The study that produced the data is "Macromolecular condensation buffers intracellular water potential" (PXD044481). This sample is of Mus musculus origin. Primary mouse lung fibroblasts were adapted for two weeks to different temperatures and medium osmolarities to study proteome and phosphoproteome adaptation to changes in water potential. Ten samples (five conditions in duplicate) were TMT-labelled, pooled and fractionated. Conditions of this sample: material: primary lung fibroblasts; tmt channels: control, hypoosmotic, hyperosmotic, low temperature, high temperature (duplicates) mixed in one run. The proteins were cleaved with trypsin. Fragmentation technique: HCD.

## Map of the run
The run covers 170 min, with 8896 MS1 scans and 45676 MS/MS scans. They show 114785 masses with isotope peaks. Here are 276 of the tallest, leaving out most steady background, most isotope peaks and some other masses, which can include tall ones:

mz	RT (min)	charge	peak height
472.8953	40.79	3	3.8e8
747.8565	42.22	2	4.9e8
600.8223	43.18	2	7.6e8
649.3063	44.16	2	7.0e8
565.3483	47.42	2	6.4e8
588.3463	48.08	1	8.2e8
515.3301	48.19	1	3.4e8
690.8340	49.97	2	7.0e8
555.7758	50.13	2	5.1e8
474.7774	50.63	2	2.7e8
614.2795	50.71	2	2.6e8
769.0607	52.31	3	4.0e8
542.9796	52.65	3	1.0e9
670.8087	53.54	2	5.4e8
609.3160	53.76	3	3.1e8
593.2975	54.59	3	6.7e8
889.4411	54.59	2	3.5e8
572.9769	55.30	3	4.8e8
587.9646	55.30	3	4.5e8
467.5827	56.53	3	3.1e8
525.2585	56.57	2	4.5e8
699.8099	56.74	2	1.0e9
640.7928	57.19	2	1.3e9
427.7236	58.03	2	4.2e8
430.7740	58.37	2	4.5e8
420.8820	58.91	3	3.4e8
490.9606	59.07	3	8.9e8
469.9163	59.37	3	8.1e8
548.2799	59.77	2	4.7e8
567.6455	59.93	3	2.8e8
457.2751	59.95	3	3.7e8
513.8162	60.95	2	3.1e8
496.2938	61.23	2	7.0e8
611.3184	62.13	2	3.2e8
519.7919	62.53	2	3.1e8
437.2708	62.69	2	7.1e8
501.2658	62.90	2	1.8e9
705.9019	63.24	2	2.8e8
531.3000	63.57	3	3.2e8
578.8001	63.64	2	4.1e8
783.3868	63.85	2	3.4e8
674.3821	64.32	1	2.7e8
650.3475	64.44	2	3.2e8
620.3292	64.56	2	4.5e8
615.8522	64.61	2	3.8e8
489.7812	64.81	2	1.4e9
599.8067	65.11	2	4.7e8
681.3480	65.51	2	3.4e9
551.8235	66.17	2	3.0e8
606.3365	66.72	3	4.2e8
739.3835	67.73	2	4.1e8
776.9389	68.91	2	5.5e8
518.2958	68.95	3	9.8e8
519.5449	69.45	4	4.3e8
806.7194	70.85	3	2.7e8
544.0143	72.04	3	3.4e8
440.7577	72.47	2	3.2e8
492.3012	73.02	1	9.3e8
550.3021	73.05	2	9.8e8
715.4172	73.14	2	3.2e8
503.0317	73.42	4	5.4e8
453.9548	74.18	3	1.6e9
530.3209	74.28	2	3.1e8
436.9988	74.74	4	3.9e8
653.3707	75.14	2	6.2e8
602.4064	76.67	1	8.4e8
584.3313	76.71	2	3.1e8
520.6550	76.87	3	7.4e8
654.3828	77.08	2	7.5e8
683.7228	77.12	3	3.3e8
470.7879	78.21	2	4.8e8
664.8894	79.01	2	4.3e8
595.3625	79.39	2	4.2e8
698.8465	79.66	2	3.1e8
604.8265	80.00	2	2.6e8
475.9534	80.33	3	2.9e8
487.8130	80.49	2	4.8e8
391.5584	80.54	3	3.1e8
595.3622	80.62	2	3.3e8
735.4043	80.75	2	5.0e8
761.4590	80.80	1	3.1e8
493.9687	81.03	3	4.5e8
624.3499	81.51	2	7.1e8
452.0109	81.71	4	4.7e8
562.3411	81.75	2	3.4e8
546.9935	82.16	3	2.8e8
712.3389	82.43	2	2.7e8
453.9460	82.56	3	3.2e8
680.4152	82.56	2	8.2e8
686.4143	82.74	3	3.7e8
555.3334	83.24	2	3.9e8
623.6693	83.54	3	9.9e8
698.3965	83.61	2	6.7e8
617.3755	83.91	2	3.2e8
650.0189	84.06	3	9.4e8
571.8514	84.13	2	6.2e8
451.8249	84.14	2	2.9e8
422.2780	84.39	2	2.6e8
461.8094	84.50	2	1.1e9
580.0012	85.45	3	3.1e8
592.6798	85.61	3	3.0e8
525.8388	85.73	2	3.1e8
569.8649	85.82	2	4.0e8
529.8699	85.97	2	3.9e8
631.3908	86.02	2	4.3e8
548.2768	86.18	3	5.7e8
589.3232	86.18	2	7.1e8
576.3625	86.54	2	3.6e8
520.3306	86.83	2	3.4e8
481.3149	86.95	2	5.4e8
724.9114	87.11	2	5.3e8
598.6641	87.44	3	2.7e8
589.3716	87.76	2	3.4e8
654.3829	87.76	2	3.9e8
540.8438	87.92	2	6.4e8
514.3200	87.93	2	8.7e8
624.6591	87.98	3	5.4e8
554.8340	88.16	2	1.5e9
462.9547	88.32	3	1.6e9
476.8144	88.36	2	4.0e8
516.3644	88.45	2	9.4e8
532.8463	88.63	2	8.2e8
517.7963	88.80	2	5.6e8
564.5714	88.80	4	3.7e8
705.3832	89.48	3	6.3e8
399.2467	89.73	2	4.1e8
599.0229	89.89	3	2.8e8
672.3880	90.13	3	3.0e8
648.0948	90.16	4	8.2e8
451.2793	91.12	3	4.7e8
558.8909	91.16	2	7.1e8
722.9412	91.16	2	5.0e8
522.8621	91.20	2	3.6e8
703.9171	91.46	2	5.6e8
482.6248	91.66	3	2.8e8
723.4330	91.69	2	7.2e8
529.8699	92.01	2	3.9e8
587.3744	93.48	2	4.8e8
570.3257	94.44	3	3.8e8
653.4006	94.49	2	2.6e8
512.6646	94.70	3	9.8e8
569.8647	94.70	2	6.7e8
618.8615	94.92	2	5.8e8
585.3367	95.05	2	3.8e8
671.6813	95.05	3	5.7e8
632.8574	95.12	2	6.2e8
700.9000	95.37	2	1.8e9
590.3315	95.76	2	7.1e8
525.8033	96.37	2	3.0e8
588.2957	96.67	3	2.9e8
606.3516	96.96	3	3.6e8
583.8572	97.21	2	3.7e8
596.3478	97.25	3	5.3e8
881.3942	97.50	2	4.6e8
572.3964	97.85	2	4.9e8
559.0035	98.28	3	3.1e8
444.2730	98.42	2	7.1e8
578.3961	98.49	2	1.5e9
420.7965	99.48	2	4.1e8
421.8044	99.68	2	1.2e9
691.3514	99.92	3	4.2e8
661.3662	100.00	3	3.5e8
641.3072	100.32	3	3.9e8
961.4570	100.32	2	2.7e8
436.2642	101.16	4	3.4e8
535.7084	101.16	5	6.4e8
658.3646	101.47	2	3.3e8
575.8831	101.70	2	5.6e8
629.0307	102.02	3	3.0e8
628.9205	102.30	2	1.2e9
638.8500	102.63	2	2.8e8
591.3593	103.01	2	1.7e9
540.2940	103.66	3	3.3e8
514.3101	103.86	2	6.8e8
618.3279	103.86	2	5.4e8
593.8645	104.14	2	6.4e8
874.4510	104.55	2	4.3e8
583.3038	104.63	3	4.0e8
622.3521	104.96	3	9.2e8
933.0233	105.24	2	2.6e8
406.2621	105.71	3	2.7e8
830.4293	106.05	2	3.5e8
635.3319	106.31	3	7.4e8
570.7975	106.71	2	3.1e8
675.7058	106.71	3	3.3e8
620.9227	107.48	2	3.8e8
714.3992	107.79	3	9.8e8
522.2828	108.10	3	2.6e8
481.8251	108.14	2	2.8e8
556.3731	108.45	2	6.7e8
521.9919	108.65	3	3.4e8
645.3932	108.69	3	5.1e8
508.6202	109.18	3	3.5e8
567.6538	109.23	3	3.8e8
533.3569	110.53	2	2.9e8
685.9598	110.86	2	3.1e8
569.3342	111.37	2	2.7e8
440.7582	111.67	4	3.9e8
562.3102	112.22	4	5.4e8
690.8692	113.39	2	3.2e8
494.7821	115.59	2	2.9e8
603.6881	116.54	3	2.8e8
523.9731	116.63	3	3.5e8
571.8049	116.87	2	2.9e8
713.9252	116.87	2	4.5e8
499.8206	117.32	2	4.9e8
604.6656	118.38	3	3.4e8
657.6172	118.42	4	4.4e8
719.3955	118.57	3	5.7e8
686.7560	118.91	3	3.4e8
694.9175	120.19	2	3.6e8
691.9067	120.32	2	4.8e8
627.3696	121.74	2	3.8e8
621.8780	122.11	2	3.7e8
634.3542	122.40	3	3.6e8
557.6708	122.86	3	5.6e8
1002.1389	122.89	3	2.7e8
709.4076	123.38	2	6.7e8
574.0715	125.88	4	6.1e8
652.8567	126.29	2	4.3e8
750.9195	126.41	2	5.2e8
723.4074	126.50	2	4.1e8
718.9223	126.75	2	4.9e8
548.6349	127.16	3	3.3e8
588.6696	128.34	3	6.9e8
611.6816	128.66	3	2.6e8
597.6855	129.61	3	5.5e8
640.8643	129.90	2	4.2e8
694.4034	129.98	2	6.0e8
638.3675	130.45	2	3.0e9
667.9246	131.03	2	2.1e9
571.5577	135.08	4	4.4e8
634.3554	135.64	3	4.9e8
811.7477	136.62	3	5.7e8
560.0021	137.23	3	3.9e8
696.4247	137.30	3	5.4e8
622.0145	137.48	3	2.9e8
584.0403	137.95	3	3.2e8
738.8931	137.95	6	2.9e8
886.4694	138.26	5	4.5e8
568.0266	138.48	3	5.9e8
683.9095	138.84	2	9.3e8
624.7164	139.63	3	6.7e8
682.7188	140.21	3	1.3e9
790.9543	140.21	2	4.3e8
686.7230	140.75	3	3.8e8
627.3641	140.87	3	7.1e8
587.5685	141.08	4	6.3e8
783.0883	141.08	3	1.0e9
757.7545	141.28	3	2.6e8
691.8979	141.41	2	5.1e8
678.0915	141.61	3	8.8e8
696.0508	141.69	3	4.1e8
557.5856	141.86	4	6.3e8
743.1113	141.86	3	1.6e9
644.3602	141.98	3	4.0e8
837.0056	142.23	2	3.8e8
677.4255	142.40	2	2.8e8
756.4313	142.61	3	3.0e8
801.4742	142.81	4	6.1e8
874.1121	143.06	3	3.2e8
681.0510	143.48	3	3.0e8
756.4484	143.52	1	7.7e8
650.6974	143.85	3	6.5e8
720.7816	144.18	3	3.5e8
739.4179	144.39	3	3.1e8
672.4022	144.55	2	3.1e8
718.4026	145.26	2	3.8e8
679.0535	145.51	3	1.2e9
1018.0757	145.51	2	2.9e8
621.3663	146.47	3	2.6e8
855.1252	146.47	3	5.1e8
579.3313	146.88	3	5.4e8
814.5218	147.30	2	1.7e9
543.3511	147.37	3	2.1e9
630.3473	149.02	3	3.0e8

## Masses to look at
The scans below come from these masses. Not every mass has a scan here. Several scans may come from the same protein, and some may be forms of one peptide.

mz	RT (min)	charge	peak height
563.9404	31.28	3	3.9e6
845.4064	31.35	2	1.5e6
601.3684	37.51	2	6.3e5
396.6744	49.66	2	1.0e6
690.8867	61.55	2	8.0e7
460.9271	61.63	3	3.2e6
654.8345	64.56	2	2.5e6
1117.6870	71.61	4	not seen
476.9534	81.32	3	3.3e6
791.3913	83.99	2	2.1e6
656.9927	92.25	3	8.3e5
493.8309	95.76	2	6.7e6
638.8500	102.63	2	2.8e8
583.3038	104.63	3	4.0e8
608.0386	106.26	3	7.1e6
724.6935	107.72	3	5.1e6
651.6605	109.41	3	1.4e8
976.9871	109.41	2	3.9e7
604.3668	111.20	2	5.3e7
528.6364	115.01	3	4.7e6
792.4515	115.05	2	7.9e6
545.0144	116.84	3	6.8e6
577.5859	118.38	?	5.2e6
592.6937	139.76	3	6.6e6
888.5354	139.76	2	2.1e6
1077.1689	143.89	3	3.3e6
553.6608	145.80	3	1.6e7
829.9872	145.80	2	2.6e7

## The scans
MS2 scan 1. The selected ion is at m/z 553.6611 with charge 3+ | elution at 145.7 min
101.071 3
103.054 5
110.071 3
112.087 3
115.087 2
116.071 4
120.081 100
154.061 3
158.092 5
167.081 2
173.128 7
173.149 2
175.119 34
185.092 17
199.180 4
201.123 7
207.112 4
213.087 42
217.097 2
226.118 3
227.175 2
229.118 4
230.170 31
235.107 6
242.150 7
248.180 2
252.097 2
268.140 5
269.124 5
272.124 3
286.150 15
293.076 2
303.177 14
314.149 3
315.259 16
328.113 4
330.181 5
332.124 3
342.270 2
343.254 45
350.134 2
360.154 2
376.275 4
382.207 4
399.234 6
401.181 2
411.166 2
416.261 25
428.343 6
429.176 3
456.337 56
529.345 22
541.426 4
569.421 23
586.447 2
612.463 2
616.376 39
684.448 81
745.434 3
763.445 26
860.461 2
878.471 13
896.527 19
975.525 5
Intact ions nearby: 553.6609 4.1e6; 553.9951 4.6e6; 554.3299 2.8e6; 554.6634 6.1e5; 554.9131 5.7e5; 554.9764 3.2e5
Peptide matches: {"[TMT6plex]-LLLDPDFSLLQR": "confident, 99%"}
Fragment ions:
m/z 101.07: imm(Q)
m/z 112.09: imm(R-NH3)
m/z 120.08: imm(F)
m/z 158.09: y_1-NH3+
m/z 173.13: int SL-CO
m/z 175.12: y_1+
m/z 185.09: int DP-CO
m/z 199.18: int LL-CO
m/z 201.12: int SL
m/z 207.11: int FS-CO
m/z 213.09: int DP
m/z 217.10: int FS-H2O
m/z 227.18: int LL
m/z 229.12: int LD
m/z 230.17: whole tag
m/z 235.11: int FS
m/z 242.15: int LQ
m/z 286.15: y_2-NH3+
m/z 303.18: y_2+
m/z 315.26: a_1+
m/z 328.11: int DPD
m/z 332.12: int DFS-H2O
m/z 343.25: b_1+
m/z 350.13: int DFS
m/z 360.15: int PDF
m/z 399.23: y_3-NH3+
m/z 416.26: y_3+
m/z 428.34: a_2+
m/z 456.34: b_2+
m/z 529.35: y_4+
m/z 541.43: a_3+
m/z 569.42: b_3+
m/z 616.38: y_5+
m/z 684.45: b_4+
m/z 745.43: y_6-H2O+
m/z 763.45: y_6+
m/z 860.46: y_7-H2O+
m/z 878.47: y_7+
m/z 896.53: b_6+
m/z 975.53: y_8+

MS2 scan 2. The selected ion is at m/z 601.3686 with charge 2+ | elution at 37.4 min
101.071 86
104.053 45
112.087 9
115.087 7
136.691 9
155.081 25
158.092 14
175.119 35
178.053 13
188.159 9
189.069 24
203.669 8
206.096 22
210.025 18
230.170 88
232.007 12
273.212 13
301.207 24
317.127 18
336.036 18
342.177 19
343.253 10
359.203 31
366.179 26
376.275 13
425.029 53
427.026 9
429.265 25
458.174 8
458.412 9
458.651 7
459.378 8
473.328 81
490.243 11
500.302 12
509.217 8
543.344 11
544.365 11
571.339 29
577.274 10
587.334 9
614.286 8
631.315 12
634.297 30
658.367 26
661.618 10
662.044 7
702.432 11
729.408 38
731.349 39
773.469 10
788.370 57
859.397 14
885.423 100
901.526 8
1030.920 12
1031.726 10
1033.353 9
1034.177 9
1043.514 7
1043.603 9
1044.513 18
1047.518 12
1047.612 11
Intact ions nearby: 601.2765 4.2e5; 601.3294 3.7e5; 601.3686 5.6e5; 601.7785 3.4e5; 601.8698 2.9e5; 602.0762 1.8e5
Peptide matches: {"[TMT6plex]-AQSAAAPK[TMT6plex]": "possible, 45%", "[TMT6plex]-AQSAAPAK[TMT6plex]": "unlikely, 5%"}
The order of two neighbouring residues is in doubt.
Fragment ions (first sequence):
m/z 101.07: imm(Q)
m/z 230.17: whole tag
m/z 273.21: a_1+
m/z 301.21: b_1+
m/z 376.28: y_1+
m/z 429.27: b_2+
m/z 473.33: y_2+
m/z 544.37: y_3+
m/z 587.33: b_4+
m/z 658.37: b_5+
m/z 729.41: b_6+
m/z 773.47: y_6+
m/z 901.53: y_7+

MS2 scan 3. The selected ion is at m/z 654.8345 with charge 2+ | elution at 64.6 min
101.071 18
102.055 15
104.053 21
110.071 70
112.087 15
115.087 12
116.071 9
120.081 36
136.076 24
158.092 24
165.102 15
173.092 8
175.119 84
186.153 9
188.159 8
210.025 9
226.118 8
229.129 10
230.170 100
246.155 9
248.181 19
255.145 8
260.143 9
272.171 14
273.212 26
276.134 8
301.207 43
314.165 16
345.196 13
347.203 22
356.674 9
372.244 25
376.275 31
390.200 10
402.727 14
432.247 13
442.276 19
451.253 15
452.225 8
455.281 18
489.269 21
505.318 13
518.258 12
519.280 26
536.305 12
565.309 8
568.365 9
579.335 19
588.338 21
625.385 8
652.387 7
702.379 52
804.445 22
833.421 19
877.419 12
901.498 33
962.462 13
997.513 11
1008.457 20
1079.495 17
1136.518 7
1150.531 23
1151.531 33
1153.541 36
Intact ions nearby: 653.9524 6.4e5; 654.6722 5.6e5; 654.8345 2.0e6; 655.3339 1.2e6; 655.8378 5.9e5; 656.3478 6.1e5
Peptide matches: {"[TMT6plex]-AMGVNMETAR": "confident, 99%"}
Fragment ions:
m/z 102.06: imm(E)
m/z 104.05: imm(M)
m/z 112.09: imm(R-NH3)
m/z 158.09: y_1-NH3+
m/z 175.12: y_1+
m/z 229.13: y_2-NH3+
m/z 230.17: whole tag
m/z 246.16: y_2+
m/z 273.21: a_1+
m/z 301.21: b_1+
m/z 347.20: y_3+
m/z 432.25: b_2+
m/z 489.27: b_3+
m/z 588.34: b_4+
m/z 702.38: b_5+
m/z 833.42: b_6+
m/z 877.42: y_8+
m/z 962.46: b_7+
m/z 1008.46: y_9+

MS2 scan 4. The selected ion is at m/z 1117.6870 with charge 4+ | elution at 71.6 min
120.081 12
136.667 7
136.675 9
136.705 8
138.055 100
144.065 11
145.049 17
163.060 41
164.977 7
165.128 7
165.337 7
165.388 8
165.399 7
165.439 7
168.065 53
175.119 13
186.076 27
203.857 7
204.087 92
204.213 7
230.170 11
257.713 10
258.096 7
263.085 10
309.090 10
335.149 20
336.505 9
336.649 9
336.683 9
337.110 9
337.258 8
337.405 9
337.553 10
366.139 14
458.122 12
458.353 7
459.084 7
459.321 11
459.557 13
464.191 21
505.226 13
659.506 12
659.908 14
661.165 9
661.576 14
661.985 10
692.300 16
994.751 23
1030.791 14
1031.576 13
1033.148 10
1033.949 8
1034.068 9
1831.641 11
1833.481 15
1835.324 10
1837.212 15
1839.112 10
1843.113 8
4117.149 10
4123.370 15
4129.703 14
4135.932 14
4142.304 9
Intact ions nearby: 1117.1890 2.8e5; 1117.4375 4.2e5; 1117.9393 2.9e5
Peptide matches: unknown

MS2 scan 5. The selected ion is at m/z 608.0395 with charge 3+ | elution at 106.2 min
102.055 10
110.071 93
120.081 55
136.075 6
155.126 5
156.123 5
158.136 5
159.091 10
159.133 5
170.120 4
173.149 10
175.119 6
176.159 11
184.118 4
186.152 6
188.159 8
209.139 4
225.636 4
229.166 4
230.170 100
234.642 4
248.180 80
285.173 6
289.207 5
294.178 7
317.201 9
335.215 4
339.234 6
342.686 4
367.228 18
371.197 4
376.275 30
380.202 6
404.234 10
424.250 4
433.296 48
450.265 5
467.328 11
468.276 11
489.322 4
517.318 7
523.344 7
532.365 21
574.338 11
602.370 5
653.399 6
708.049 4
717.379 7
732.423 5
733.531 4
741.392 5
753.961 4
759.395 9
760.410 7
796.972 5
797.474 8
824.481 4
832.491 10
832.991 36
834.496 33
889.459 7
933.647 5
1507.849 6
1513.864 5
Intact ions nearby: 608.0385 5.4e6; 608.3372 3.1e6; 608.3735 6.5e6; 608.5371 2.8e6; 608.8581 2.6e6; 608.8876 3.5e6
Peptide matches: {"[TMT6plex]-SSLGWESLK[TMT6plex]K[TMT6plex]": "confident, 99%"}
Fragment ions:
m/z 102.06: imm(E)
m/z 159.09: imm(W)
m/z 230.17: whole tag
m/z 289.21: a_1+
m/z 317.20: b_1+
m/z 376.28: y_1+
m/z 404.23: b_2+
m/z 467.33: y_4++
m/z 489.32: a_3+
m/z 517.32: b_3+
m/z 574.34: b_4+
m/z 653.40: y_7++
m/z 732.42: a_5+
m/z 733.53: y_2+
m/z 760.41: b_5+
m/z 889.46: b_6+
m/z 933.65: y_4+

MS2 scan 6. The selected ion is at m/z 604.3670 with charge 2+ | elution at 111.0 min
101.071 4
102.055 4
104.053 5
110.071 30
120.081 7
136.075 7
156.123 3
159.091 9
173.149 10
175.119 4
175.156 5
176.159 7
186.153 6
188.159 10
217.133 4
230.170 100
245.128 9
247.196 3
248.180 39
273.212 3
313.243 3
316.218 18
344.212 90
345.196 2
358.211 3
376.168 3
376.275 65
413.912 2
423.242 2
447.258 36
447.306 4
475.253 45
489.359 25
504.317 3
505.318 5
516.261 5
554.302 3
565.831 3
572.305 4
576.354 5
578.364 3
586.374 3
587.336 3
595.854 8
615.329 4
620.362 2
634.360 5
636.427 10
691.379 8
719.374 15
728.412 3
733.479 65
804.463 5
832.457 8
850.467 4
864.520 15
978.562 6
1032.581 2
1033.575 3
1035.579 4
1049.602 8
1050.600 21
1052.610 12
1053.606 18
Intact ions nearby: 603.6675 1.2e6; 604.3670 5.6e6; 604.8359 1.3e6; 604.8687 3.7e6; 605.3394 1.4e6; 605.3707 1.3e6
Peptide matches: no peptide assigned

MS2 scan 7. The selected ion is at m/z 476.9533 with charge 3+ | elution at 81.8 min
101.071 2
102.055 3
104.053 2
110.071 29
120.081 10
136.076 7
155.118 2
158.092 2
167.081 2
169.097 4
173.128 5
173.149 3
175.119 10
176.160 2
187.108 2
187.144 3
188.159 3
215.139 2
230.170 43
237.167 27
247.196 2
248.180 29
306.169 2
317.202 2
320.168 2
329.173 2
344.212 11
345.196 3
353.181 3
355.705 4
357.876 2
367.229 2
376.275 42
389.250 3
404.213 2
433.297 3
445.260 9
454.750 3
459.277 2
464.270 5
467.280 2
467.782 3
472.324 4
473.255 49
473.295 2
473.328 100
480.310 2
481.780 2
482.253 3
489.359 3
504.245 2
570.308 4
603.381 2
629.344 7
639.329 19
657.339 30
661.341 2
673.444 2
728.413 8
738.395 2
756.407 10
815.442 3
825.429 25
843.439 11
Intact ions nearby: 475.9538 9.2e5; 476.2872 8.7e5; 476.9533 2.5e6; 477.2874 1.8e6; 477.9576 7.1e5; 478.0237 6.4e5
Peptide matches: {"[TMT6plex]-NEPSVSIPK[TMT6plex]": "confident, 99%"}
Fragment ions:
m/z 102.06: imm(E)
m/z 169.10: int SV-H2O
m/z 187.11: int SV
m/z 230.17: whole tag
m/z 237.17: y_2++
m/z 344.21: b_1+
m/z 376.28: y_1+
m/z 445.26: a_2+
m/z 473.26: b_2+
m/z 473.33: y_2+
m/z 570.31: b_3+
m/z 629.34: a_4+
m/z 639.33: b_4-H2O+
m/z 657.34: b_4+
m/z 673.44: y_4+
m/z 728.41: a_5+
m/z 738.40: b_5-H2O+
m/z 756.41: b_5+
m/z 815.44: a_6+
m/z 825.43: b_6-H2O+
m/z 843.44: b_6+

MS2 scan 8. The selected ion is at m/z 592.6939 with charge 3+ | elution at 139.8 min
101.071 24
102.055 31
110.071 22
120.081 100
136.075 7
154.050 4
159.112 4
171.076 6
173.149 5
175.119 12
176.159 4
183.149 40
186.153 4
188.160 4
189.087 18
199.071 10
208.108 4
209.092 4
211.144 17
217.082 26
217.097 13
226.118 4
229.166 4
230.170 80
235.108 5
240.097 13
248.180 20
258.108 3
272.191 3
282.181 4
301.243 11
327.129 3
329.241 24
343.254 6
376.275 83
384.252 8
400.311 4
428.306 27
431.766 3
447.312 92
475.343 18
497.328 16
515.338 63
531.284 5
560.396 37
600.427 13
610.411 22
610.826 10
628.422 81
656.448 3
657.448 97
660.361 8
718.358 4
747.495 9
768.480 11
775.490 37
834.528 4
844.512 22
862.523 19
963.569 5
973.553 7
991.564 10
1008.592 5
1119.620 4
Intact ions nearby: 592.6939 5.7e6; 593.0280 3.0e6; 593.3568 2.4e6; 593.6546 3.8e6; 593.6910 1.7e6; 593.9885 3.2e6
Peptide matches: {"[TMT6plex]-VVSLFSEQPLAK[TMT6plex]": "confident, 99%"}
Fragment ions:
m/z 101.07: imm(Q)
m/z 102.06: imm(E)
m/z 120.08: imm(F)
m/z 183.15: int PL-CO
m/z 189.09: int SE-CO
m/z 199.07: int SE-H2O
m/z 211.14: int PL
m/z 217.08: int SE
m/z 217.10: int FS-H2O
m/z 226.12: int QP
m/z 230.17: whole tag
m/z 235.11: int FS
m/z 240.10: int EQ-H2O
m/z 258.11: int EQ
m/z 272.19: y_3-NH3++
m/z 282.18: int PLA
m/z 301.24: a_1+
m/z 329.24: b_1+
m/z 376.28: y_1+
m/z 400.31: a_2+
m/z 428.31: b_2+
m/z 447.31: y_2+
m/z 497.33: b_3-H2O+
m/z 515.34: b_3+
m/z 560.40: y_3+
m/z 600.43: a_4+
m/z 610.41: b_4-H2O+
m/z 628.42: b_4+
m/z 657.45: y_4+
m/z 747.50: a_5+
m/z 768.48: y_5-NH3+
m/z 775.49: b_5+
m/z 834.53: a_6+
m/z 844.51: b_6-H2O+
m/z 862.52: b_6+
m/z 963.57: a_7+
m/z 973.55: b_7-H2O+
m/z 991.56: b_7+
m/z 1119.62: b_8+

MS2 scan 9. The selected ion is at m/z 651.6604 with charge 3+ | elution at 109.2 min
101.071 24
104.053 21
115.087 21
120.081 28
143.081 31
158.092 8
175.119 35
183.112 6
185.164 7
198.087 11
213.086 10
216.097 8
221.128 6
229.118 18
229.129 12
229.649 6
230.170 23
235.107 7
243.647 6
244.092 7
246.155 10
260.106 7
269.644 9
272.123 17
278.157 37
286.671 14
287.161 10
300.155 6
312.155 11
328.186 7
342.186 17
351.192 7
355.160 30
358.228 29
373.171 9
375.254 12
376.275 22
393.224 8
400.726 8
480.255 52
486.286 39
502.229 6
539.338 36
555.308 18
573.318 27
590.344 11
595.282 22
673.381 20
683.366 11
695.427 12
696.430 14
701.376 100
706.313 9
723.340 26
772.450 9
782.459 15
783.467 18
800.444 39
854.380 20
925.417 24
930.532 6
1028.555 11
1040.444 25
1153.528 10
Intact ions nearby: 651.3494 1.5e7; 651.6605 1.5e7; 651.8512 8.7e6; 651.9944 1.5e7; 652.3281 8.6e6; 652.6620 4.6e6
Peptide matches: {"[TMT6plex]-QQSQVLDAMQDSFAR": "confident, 99%"}
Fragment ions:
m/z 101.07: imm(Q)
m/z 104.05: imm(M)
m/z 120.08: imm(F)
m/z 158.09: y_1-NH3+
m/z 175.12: y_1+
m/z 198.09: int QS-H2O
m/z 216.10: int QS
m/z 229.12: int LD
m/z 229.13: y_2-NH3+
m/z 230.17: whole tag
m/z 235.11: int SF
m/z 244.09: int QD
m/z 246.16: y_2+
m/z 260.11: int MQ
m/z 300.16: int LDA
m/z 328.19: int VLD
m/z 358.23: b_1+
m/z 393.22: y_3+
m/z 480.26: y_4+
m/z 486.29: b_2+
m/z 555.31: b_3-H2O+
m/z 573.32: b_3+
m/z 595.28: y_5+
m/z 673.38: a_4+
m/z 683.37: b_4-H2O+
m/z 701.38: b_4+
m/z 706.31: y_6-NH3+
m/z 723.34: y_6+
m/z 772.45: a_5+
m/z 800.44: b_5+
m/z 854.38: y_7+
m/z 925.42: y_8+
m/z 1028.56: b_7+
m/z 1040.44: y_9+
m/z 1153.53: y_10+

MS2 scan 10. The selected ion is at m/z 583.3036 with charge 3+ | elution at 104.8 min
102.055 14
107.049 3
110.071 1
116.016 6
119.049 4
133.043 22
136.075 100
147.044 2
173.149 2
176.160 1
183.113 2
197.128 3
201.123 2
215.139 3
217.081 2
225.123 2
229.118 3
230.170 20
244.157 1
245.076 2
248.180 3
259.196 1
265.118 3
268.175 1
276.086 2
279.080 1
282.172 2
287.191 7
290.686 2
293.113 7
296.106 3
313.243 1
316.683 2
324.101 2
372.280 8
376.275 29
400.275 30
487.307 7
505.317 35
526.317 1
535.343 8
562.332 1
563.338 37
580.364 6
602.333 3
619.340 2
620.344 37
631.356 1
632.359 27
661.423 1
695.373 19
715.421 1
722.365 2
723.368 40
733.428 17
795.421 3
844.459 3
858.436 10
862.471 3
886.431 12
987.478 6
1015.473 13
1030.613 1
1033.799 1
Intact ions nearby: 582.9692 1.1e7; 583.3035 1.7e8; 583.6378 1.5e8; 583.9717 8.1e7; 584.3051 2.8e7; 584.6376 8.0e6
Peptide matches: unassigned

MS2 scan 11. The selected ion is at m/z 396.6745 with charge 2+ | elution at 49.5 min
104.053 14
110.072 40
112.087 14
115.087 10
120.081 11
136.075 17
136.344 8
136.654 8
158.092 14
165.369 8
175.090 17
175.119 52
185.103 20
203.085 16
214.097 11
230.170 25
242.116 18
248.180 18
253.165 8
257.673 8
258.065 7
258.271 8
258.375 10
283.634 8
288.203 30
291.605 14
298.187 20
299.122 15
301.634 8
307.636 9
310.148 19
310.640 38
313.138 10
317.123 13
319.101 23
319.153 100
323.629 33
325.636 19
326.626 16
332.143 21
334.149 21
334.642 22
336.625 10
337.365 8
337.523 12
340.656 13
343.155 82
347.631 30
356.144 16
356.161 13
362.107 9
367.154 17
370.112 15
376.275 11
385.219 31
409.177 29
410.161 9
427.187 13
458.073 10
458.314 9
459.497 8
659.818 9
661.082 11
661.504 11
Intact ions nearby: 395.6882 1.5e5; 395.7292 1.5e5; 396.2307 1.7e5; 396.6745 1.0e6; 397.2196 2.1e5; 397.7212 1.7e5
Peptide matches: unidentified

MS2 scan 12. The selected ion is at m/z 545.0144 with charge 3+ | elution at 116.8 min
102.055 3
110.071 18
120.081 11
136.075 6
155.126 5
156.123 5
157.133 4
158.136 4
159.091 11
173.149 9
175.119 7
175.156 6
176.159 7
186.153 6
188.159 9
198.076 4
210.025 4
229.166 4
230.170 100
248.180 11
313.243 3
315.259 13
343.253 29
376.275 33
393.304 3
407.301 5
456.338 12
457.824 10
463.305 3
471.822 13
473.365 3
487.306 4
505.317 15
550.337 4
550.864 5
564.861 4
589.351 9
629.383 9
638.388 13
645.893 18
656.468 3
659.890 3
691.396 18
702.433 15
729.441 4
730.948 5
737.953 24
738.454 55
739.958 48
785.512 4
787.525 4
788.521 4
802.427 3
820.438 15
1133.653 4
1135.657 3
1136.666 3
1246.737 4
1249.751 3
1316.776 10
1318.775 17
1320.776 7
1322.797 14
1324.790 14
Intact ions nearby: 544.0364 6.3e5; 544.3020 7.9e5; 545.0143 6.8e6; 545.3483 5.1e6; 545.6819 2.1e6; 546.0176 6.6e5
Peptide matches: {"[TMT6plex]-LLK[TMT6plex]EWEK[TMT6plex]": "confident, 99%"}
Fragment ions:
m/z 102.06: imm(E)
m/z 159.09: imm(W)
m/z 230.17: whole tag
m/z 315.26: a_1+
m/z 343.25: b_1+
m/z 376.28: y_1+
m/z 407.30: b_3++
m/z 456.34: b_2+
m/z 463.31: b_4-NH3++
m/z 471.82: b_4++
m/z 487.31: y_2-H2O+
m/z 505.32: y_2+
m/z 564.86: b_5++
m/z 589.35: y_5++
m/z 629.38: b_6++
m/z 645.89: y_6++
m/z 691.40: y_3+
m/z 802.43: y_4-H2O+
m/z 820.44: y_4+

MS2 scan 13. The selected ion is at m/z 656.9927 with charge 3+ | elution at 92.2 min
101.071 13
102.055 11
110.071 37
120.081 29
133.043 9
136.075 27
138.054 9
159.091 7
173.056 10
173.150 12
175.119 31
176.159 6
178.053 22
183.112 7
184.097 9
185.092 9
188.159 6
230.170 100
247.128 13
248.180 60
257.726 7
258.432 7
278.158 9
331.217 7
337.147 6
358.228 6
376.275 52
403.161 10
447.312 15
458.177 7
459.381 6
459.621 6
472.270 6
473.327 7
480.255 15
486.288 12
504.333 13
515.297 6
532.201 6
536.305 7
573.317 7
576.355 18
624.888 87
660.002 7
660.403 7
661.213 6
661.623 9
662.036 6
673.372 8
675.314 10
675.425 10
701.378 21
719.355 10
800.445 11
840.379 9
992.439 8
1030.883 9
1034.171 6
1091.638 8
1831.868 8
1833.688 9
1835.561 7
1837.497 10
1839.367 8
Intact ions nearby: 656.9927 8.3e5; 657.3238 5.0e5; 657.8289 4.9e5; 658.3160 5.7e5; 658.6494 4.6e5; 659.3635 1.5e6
Against scan 9, the neutral mass is about 16.00 Da heavier. The peaks in common include scan 9's b_1+, b_2+, b_3+, b_4+, b_5+, y_1+ and y_4+.
Peptide matches: {"[TMT6plex]-QQSQVLDAM[Oxidation]QDSFAR": "probable, 90%"}
Fragment ions:
m/z 101.07: imm(Q)
m/z 120.08: imm(F)
m/z 175.12: y_1+
m/z 230.17: whole tag
m/z 358.23: b_1+
m/z 480.26: y_4+
m/z 486.29: b_2+
m/z 573.32: b_3+
m/z 701.38: b_4+
m/z 800.45: b_5+
m/z 992.44: y_9-CH4SO+

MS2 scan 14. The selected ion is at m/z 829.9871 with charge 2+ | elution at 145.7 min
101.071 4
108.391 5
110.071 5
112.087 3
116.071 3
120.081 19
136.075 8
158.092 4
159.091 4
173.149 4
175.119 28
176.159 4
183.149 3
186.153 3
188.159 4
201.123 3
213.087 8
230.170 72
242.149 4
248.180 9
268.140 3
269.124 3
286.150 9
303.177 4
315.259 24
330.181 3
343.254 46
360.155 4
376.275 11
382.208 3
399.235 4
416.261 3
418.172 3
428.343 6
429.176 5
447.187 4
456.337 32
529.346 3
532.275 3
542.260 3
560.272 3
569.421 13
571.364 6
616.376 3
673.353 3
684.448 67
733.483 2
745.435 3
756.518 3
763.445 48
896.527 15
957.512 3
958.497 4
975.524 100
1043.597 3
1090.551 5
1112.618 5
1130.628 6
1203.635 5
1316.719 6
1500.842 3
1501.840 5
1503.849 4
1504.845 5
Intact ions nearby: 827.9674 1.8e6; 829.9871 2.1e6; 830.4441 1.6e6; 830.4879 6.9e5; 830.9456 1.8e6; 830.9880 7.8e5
Same neutral mass as scan 1, in a different charge state and at about the same time. Shared peaks include scan 1's b_6+, y_1+, y_2+, y_3+, y_4+, y_5+, y_6+ and y_8+.
Peptide matches: {"[TMT6plex]-LLLDPDFSLLQR": "confident, 99%"}
Fragment ions:
m/z 101.07: imm(Q)
m/z 112.09: imm(R-NH3)
m/z 120.08: imm(F)
m/z 158.09: y_1-NH3+
m/z 175.12: y_1+
m/z 201.12: int SL
m/z 213.09: int DP
m/z 230.17: whole tag
m/z 242.15: int LQ
m/z 286.15: y_2-NH3+
m/z 303.18: y_2+
m/z 315.26: a_1+
m/z 343.25: b_1+
m/z 360.16: int PDF
m/z 399.24: y_3-NH3+
m/z 416.26: y_3+
m/z 428.34: a_2+
m/z 447.19: int PDFS
m/z 456.34: b_2+
m/z 529.35: y_4+
m/z 560.27: int PDFSL
m/z 569.42: b_3+
m/z 616.38: y_5+
m/z 673.35: int PDFSLL
m/z 684.45: b_4+
m/z 745.44: y_6-H2O+
m/z 763.45: y_6+
m/z 896.53: b_6+
m/z 957.51: y_8-H2O+
m/z 958.50: y_8-NH3+
m/z 975.52: y_8+
m/z 1043.60: b_7+
m/z 1090.55: y_9+
m/z 1112.62: b_8-H2O+
m/z 1130.63: b_8+
m/z 1203.64: y_10+
m/z 1316.72: y_11+

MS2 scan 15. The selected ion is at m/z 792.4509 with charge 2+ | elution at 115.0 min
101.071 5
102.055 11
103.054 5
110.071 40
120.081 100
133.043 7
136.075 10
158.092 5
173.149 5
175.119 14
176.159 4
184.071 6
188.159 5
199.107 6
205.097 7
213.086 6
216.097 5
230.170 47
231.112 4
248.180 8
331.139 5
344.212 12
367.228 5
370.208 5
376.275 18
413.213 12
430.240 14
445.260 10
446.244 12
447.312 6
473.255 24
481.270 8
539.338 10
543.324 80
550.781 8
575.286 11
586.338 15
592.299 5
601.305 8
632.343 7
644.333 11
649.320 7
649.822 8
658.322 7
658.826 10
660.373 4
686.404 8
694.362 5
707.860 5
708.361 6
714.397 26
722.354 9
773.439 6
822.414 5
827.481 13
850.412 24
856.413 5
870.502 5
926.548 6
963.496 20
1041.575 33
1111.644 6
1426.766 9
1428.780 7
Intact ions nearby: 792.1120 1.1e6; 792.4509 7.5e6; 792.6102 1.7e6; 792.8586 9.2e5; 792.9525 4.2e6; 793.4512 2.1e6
Peptide matches: {"[TMT6plex]-NELQLVDLPTGR": "confident, 99%"}
Fragment ions:
m/z 101.07: imm(Q)
m/z 102.06: imm(E)
m/z 158.09: y_1-NH3+
m/z 175.12: y_1+
m/z 230.17: whole tag
m/z 344.21: b_1+
m/z 370.21: y_7-H2O++
m/z 413.21: y_4-NH3+
m/z 430.24: y_4+
m/z 445.26: a_2+
m/z 473.26: b_2+
m/z 543.32: y_5+
m/z 586.34: b_3+
m/z 714.40: b_4+
m/z 827.48: b_5+
m/z 870.50: y_8+
m/z 926.55: b_6+
m/z 1041.58: b_7+
m/z 1111.64: y_10+
Probably co-isolated: [TMT6plex]-HNYPDLTDQDC[Carbamidomethyl]NGDMC[Carbamidomethyl]NLSFYK[TMT6plex], charge 4, m/z 792.11; its peaks: y_1+ 376.28, b_2+ 481.27, y_2+ 539.34, b_3+ 644.33, y_3+ 686.40, y_4+ 773.44, b_5+ 856.41

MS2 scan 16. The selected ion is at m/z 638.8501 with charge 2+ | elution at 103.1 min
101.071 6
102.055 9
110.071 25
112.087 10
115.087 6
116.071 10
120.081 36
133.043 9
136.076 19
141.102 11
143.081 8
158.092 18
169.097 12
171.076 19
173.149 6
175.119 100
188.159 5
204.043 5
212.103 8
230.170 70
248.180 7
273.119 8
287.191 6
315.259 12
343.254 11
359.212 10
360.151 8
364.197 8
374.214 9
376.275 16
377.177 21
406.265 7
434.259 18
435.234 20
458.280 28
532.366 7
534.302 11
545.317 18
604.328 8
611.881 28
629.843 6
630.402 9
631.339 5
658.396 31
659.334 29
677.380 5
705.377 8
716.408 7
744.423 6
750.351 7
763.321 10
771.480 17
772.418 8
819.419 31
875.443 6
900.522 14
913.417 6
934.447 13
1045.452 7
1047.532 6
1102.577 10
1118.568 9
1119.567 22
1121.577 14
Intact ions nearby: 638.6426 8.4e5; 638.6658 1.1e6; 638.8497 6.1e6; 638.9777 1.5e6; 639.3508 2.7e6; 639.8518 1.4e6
Peptide matches: {"[TMT6plex]-IDSLLESDR": "confident, 99%"}
Fragment ions:
m/z 102.06: imm(E)
m/z 112.09: imm(R-NH3)
m/z 158.09: y_1-NH3+
m/z 175.12: y_1+
m/z 230.17: whole tag
m/z 273.12: y_2-NH3+
m/z 315.26: a_1+
m/z 343.25: b_1+
m/z 360.15: y_3-NH3+
m/z 377.18: y_3+
m/z 458.28: b_2+
m/z 545.32: b_3+
m/z 629.84: precursor-H2O++
m/z 630.40: a_4+
m/z 658.40: b_4+
m/z 771.48: b_5+
m/z 819.42: y_7+
m/z 900.52: b_6+
m/z 934.45: y_8+
m/z 1102.58: b_8+

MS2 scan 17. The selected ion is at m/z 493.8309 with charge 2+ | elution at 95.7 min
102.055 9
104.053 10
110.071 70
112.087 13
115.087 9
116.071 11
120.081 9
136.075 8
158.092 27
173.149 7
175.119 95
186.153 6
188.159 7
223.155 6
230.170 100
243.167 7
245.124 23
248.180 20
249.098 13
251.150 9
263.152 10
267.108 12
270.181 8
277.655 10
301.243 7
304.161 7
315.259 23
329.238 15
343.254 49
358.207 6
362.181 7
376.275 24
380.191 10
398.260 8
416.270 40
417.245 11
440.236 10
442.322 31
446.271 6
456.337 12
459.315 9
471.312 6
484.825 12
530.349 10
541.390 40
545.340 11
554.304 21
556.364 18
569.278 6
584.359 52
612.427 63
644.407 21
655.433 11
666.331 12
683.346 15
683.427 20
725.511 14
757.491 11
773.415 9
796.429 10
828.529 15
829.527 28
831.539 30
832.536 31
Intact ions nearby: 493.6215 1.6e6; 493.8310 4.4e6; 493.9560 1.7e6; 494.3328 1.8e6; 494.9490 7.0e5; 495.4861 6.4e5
Peptide matches: {"[TMT6plex]-LVVALSR": "confident, 99%"}
Fragment ions:
m/z 112.09: imm(R-NH3)
m/z 158.09: y_1-NH3+
m/z 175.12: y_1+
m/z 230.17: whole tag
m/z 245.12: y_2-NH3+
m/z 270.18: int VVA
m/z 315.26: a_1+
m/z 343.25: b_1+
m/z 358.21: y_3-NH3+
m/z 442.32: b_2+
m/z 446.27: y_4+
m/z 484.83: precursor-H2O++
m/z 541.39: b_3+
m/z 545.34: y_5+
m/z 612.43: b_4+
m/z 644.41: y_6+
m/z 725.51: b_5+

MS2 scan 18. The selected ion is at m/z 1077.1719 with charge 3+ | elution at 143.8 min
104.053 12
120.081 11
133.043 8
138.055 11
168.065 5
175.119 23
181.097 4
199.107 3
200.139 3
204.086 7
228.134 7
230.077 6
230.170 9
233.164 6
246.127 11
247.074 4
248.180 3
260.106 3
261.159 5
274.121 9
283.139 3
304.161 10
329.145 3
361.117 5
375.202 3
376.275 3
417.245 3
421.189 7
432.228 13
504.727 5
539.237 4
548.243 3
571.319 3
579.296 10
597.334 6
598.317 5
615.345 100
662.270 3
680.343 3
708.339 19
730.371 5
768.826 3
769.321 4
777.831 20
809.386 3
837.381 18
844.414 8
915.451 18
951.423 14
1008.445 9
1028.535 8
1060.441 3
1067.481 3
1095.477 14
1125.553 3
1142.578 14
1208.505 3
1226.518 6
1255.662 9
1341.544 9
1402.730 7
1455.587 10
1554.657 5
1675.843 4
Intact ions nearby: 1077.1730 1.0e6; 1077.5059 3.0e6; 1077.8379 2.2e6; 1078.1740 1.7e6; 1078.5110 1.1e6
Peptide matches: {"[TMT6plex]-SDFEENGSMDNVC[Carbamidomethyl]LFLNLANDPTIER": "confident, 99%"}
Fragment ions:
m/z 104.05: imm(M)
m/z 120.08: imm(F)
m/z 133.04: imm(C(cam))
m/z 175.12: y_1+
m/z 181.10: int PT-H2O
m/z 199.11: int PT
m/z 200.14: int LN-CO
m/z 228.13: int LN
m/z 230.08: int DN
m/z 230.17: whole tag
m/z 233.16: int LF-CO
m/z 246.13: int C[Carbamidomethyl]L-CO
m/z 247.07: int MD
m/z 260.11: int VC[Carbamidomethyl]
m/z 261.16: int LF
m/z 274.12: int C[Carbamidomethyl]L
m/z 304.16: y_2+
m/z 329.15: int DNV
m/z 361.12: int MDN
m/z 375.20: int FLN
m/z 417.25: y_3+
m/z 421.19: int C[Carbamidomethyl]LF
m/z 432.23: b_2+
m/z 579.30: b_3+
m/z 597.33: y_5-H2O+
m/z 598.32: y_5-NH3+
m/z 615.35: y_5+
m/z 680.34: a_4+
m/z 708.34: b_4+
m/z 730.37: y_6+
m/z 809.39: a_5+
m/z 837.38: b_5+
m/z 844.41: y_7+
m/z 915.45: y_8+
m/z 951.42: b_6+
m/z 1008.45: b_7+
m/z 1028.54: y_9+
m/z 1067.48: a_8+
m/z 1095.48: b_8+
m/z 1125.55: y_10-NH3+
m/z 1142.58: y_10+
m/z 1208.51: b_9-H2O+
m/z 1226.52: b_9+
m/z 1255.66: y_11+
m/z 1341.54: b_10+
m/z 1402.73: y_12+
m/z 1455.59: b_11+
m/z 1554.66: b_12+
m/z 1675.84: y_14+

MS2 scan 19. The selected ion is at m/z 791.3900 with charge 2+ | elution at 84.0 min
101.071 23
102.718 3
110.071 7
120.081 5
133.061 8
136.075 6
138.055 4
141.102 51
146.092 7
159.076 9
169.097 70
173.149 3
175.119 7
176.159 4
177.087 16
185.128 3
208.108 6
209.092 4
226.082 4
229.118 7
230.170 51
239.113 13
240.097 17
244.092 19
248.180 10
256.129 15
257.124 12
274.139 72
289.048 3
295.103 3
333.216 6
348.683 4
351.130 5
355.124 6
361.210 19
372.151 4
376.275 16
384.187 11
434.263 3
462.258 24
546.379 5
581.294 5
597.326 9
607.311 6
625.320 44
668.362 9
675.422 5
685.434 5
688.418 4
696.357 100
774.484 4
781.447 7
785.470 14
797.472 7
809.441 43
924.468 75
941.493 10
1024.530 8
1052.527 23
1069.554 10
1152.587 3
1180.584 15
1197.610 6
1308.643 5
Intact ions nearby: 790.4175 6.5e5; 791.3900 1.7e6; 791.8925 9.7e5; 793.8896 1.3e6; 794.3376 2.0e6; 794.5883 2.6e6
Peptide matches: {"[TMT6plex]-MTYALDQQQPAS": "confident, 99%"}
Fragment ions:
m/z 101.07: imm(Q)
m/z 136.08: imm(Y)
m/z 141.10: int PA-CO
m/z 159.08: y_2-H2O+
m/z 169.10: int PA
m/z 177.09: y_2+
m/z 185.13: int AL
m/z 229.12: int LD
m/z 230.17: whole tag
m/z 244.09: int DQ
m/z 256.13: y_3-H2O+
m/z 257.12: int QQ
m/z 274.14: y_3+
m/z 333.22: a_1+
m/z 361.21: b_1+
m/z 372.15: int DQQ
m/z 384.19: y_4-H2O+
m/z 434.26: a_2+
m/z 462.26: b_2+
m/z 597.33: a_3+
m/z 607.31: b_3-H2O+
m/z 625.32: b_3+
m/z 668.36: a_4+
m/z 696.36: b_4+
m/z 781.45: a_5+
m/z 809.44: b_5+
m/z 924.47: b_6+
m/z 1024.53: a_7+
m/z 1052.53: b_7+
m/z 1152.59: a_8+
m/z 1180.58: b_8+
m/z 1308.64: b_9+

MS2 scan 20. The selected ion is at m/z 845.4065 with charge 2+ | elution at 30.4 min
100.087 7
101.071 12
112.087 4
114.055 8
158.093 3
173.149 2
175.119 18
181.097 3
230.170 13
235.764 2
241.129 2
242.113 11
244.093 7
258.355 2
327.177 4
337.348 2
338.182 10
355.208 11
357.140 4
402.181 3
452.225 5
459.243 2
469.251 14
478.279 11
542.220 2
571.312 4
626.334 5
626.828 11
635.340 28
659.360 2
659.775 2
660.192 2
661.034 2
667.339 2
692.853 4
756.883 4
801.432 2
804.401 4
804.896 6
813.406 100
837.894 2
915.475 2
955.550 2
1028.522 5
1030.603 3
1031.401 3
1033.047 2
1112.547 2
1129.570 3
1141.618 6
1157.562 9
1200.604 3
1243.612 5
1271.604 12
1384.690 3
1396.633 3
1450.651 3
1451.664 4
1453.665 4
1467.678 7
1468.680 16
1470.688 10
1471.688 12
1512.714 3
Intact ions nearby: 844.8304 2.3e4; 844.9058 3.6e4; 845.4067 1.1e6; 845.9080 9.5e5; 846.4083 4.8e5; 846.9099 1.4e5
Peptide matches: {"[Acetyl]-AQDQGEK[TMT6plex]ENPM[Oxidation]R": "confident, 99%"}
Fragment ions:
m/z 101.07: imm(Q)
m/z 112.09: imm(R-NH3)
m/z 114.06: b_1+
m/z 158.09: y_1-NH3+
m/z 175.12: y_1+
m/z 230.17: whole tag
m/z 242.11: b_2+
m/z 355.21: y_3-CH4SO+
m/z 357.14: b_3+
m/z 402.18: y_3-NH3+
m/z 469.25: y_4-CH4SO+
m/z 542.22: b_5+
m/z 635.34: y_9-CH4SO++
m/z 667.34: y_9++
m/z 813.41: precursor-CH4SO++
m/z 955.55: y_6-CH4SO+
m/z 1028.52: b_7+
m/z 1129.57: a_8+
m/z 1141.62: y_8-CH4SO+
m/z 1157.56: b_8+
m/z 1243.61: a_9+
m/z 1271.60: b_9+

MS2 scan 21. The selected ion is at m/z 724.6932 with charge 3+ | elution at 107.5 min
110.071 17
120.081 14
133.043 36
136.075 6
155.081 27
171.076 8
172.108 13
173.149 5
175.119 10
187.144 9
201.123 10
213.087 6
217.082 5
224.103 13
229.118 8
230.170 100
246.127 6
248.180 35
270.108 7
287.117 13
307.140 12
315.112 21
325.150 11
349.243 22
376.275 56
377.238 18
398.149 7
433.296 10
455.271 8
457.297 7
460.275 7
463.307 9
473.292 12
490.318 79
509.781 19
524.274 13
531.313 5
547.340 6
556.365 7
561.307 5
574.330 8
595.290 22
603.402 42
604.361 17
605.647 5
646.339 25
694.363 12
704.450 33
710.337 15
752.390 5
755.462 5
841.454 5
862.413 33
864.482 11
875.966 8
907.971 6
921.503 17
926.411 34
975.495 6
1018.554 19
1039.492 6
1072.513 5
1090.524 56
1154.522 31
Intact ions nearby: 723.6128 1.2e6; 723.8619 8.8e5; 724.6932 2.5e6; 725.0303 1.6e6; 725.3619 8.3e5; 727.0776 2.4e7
Peptide matches: {"[TMT6plex]-FM[Oxidation]ADTDLDPGC[Carbamidomethyl]TLNK[TMT6plex]": "confident, 99%"}
Fragment ions:
m/z 120.08: imm(F)
m/z 133.04: imm(C(cam))
m/z 230.17: whole tag
m/z 270.11: int DPG
m/z 315.11: int PGC[Carbamidomethyl]
m/z 349.24: a_1+
m/z 376.28: y_1+
m/z 377.24: b_1+
m/z 460.28: b_2-CH4SO+
m/z 473.29: y_2-NH3+
m/z 490.32: y_2+
m/z 509.78: y_7++
m/z 524.27: b_2+
m/z 531.31: b_3-CH4SO+
m/z 603.40: y_3+
m/z 646.34: b_4-CH4SO+
m/z 704.45: y_4+
m/z 710.34: b_4+
m/z 862.41: b_6-CH4SO+
m/z 864.48: y_5+
m/z 921.50: y_6+
m/z 926.41: b_6+
m/z 975.50: b_7-CH4SO+
m/z 1018.55: y_7+
m/z 1039.49: b_7+
m/z 1090.52: b_8-CH4SO+
m/z 1154.52: b_8+

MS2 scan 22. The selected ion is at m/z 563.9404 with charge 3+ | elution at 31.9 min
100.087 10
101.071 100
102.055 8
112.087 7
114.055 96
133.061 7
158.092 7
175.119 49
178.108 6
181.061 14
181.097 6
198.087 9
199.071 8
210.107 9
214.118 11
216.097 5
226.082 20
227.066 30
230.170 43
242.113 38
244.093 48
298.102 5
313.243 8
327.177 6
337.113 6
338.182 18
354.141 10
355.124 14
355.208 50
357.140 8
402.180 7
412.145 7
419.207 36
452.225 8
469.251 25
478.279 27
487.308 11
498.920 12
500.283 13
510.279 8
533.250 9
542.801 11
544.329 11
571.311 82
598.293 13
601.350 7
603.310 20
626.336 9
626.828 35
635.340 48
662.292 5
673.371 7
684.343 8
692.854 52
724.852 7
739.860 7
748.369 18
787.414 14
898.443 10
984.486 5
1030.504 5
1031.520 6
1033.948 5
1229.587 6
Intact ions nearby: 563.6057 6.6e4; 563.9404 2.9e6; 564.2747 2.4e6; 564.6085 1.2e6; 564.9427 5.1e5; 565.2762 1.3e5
The same neutral mass as scan 20, at another charge. The peaks in common include scan 20's b_1+, b_2+, b_3+ and y_1+.
Peptide matches: {"[Acetyl]-AQDQGEK[TMT6plex]ENPM[Oxidation]R": "confident, 99%"}
Fragment ions:
m/z 101.07: imm(Q)
m/z 102.06: imm(E)
m/z 112.09: imm(R-NH3)
m/z 114.06: b_1+
m/z 158.09: y_1-NH3+
m/z 175.12: y_1+
m/z 178.11: y_3-CH4SO++
m/z 210.11: y_3++
m/z 214.12: a_2+
m/z 230.17: whole tag
m/z 242.11: b_2+
m/z 355.21: y_3-CH4SO+
m/z 357.14: b_3+
m/z 402.18: y_3-NH3+
m/z 419.21: y_3+
m/z 469.25: y_4-CH4SO+
m/z 478.28: y_6-CH4SO++
m/z 510.28: y_6++
m/z 533.25: y_4+
m/z 544.33: int GEK[TMT6plex]
m/z 571.31: y_8-CH4SO++
m/z 598.29: y_5-CH4SO+
m/z 601.35: int K[TMT6plex]EN
m/z 603.31: y_8++
m/z 662.29: y_5+
m/z 673.37: int GEK[TMT6plex]E
m/z 692.85: y_10-CH4SO++
m/z 724.85: y_10++

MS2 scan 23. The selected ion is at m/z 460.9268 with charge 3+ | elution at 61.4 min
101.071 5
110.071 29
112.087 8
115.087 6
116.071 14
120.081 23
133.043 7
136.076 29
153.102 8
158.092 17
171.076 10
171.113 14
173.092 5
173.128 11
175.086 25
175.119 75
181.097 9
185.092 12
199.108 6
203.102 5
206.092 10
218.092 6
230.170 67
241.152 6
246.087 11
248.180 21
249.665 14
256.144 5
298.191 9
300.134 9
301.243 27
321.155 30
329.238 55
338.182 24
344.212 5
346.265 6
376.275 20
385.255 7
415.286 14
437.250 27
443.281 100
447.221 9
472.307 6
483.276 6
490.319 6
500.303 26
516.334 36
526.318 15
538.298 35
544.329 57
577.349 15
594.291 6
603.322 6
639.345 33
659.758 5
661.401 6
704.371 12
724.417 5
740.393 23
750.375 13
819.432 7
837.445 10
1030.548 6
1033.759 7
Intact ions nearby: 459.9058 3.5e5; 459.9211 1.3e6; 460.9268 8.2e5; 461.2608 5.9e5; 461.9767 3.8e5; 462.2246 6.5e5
Peptide matches: {"[TMT6plex]-VNTPTTTVYR": "confident, 99%"}
Fragment ions:
m/z 112.09: imm(R-NH3)
m/z 136.08: imm(Y)
m/z 158.09: y_1-NH3+
m/z 171.11: int TP-CO
m/z 175.12: y_1+
m/z 181.10: int TP-H2O
m/z 185.09: int TT-H2O
m/z 199.11: int TP
m/z 203.10: int TT
m/z 230.17: whole tag
m/z 301.24: a_1+
m/z 321.16: y_2-NH3+
m/z 329.24: b_1+
m/z 338.18: y_2+
m/z 415.29: a_2+
m/z 437.25: y_3+
m/z 443.28: b_2+
m/z 516.33: a_3+
m/z 526.32: b_3-H2O+
m/z 538.30: y_4+
m/z 544.33: b_3+
m/z 639.35: y_5+
m/z 724.42: b_5-H2O+
m/z 740.39: y_6+
m/z 819.43: y_7-H2O+
m/z 837.45: y_7+

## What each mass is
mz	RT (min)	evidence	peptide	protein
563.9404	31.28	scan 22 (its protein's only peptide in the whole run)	[Acetyl]-AQDQGEK[TMT6plex]ENPM[Oxidation]R	Rpl11 (rests on one peptide)
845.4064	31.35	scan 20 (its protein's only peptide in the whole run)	[Acetyl]-AQDQGEK[TMT6plex]ENPM[Oxidation]R	Rpl11 (rests on one peptide)
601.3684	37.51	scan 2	[TMT6plex]-AQSAAAPK[TMT6plex] (only a guess)	-
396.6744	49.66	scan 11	unknown	-
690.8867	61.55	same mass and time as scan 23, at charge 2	[TMT6plex]-VNTPTTTVYR	Tars1
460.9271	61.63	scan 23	[TMT6plex]-VNTPTTTVYR	Tars1
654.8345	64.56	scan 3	[TMT6plex]-AMGVNMETAR	Atp6v1b2 (or a close relative)
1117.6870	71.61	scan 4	unknown	-
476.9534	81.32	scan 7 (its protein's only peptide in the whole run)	[TMT6plex]-NEPSVSIPK[TMT6plex]	Prrc2c (rests on one peptide)
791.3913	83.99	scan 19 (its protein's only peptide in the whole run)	[TMT6plex]-MTYALDQQQPAS	Manea (rests on one peptide)
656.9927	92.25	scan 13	[TMT6plex]-QQSQVLDAM[Oxidation]QDSFAR	Clu
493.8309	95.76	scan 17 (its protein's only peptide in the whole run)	[TMT6plex]-LVVALSR	Ncapg (rests on one peptide)
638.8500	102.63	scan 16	[TMT6plex]-IDSLLESDR	Clu
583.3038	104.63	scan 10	unknown	-
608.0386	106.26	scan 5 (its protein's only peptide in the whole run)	[TMT6plex]-SSLGWESLK[TMT6plex]K[TMT6plex]	Pnkp (rests on one peptide)
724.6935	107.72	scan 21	[TMT6plex]-FM[Oxidation]ADTDLDPGC[Carbamidomethyl]TLNK[TMT6plex]	Tars1
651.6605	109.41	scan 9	[TMT6plex]-QQSQVLDAMQDSFAR	Clu
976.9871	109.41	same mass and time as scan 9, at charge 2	[TMT6plex]-QQSQVLDAMQDSFAR	Clu
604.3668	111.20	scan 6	unknown	-
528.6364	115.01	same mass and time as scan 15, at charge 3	[TMT6plex]-NELQLVDLPTGR	Wdr11
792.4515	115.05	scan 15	[TMT6plex]-NELQLVDLPTGR	Wdr11
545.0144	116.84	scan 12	[TMT6plex]-LLK[TMT6plex]EWEK[TMT6plex]	Tars1
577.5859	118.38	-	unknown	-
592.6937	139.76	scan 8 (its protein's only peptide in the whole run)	[TMT6plex]-VVSLFSEQPLAK[TMT6plex]	Mrps33 (rests on one peptide)
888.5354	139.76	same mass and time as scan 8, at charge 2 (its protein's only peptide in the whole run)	[TMT6plex]-VVSLFSEQPLAK[TMT6plex]	Mrps33 (rests on one peptide)
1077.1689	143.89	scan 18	[TMT6plex]-SDFEENGSMDNVC[Carbamidomethyl]LFLNLANDPTIER	Atp6v1b2
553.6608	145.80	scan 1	[TMT6plex]-LLLDPDFSLLQR	Wdr11
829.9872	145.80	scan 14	[TMT6plex]-LLLDPDFSLLQR	Wdr11

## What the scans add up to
- Scans 1, 14 and 15: 2 peptides of WD repeat-containing protein 11 (Wdr11, Q8K1X1). These scans cover residues 544-555 and 900-911 of its 1223 residues.
- Scans 3 and 18: 2 peptides of V-type proton ATPase subunit B, brain isoform (Atp6v1b2, P62814). These scans cover residues 233-242 and 246-271 of its 511 residues. 1 of the peptides could also come from a close relative.
- Scans 9, 13 and 16: 2 peptides of Clusterin (Clu, Q06890). These scans cover residues 158-181 of its 448 residues.
- Scans 12, 21 and 23: 3 peptides of Threonine--tRNA ligase 1, cytoplasmic (Tars1, Q9D0R2). These scans cover residues 243-252, 306-312 and 645-659 of its 722 residues.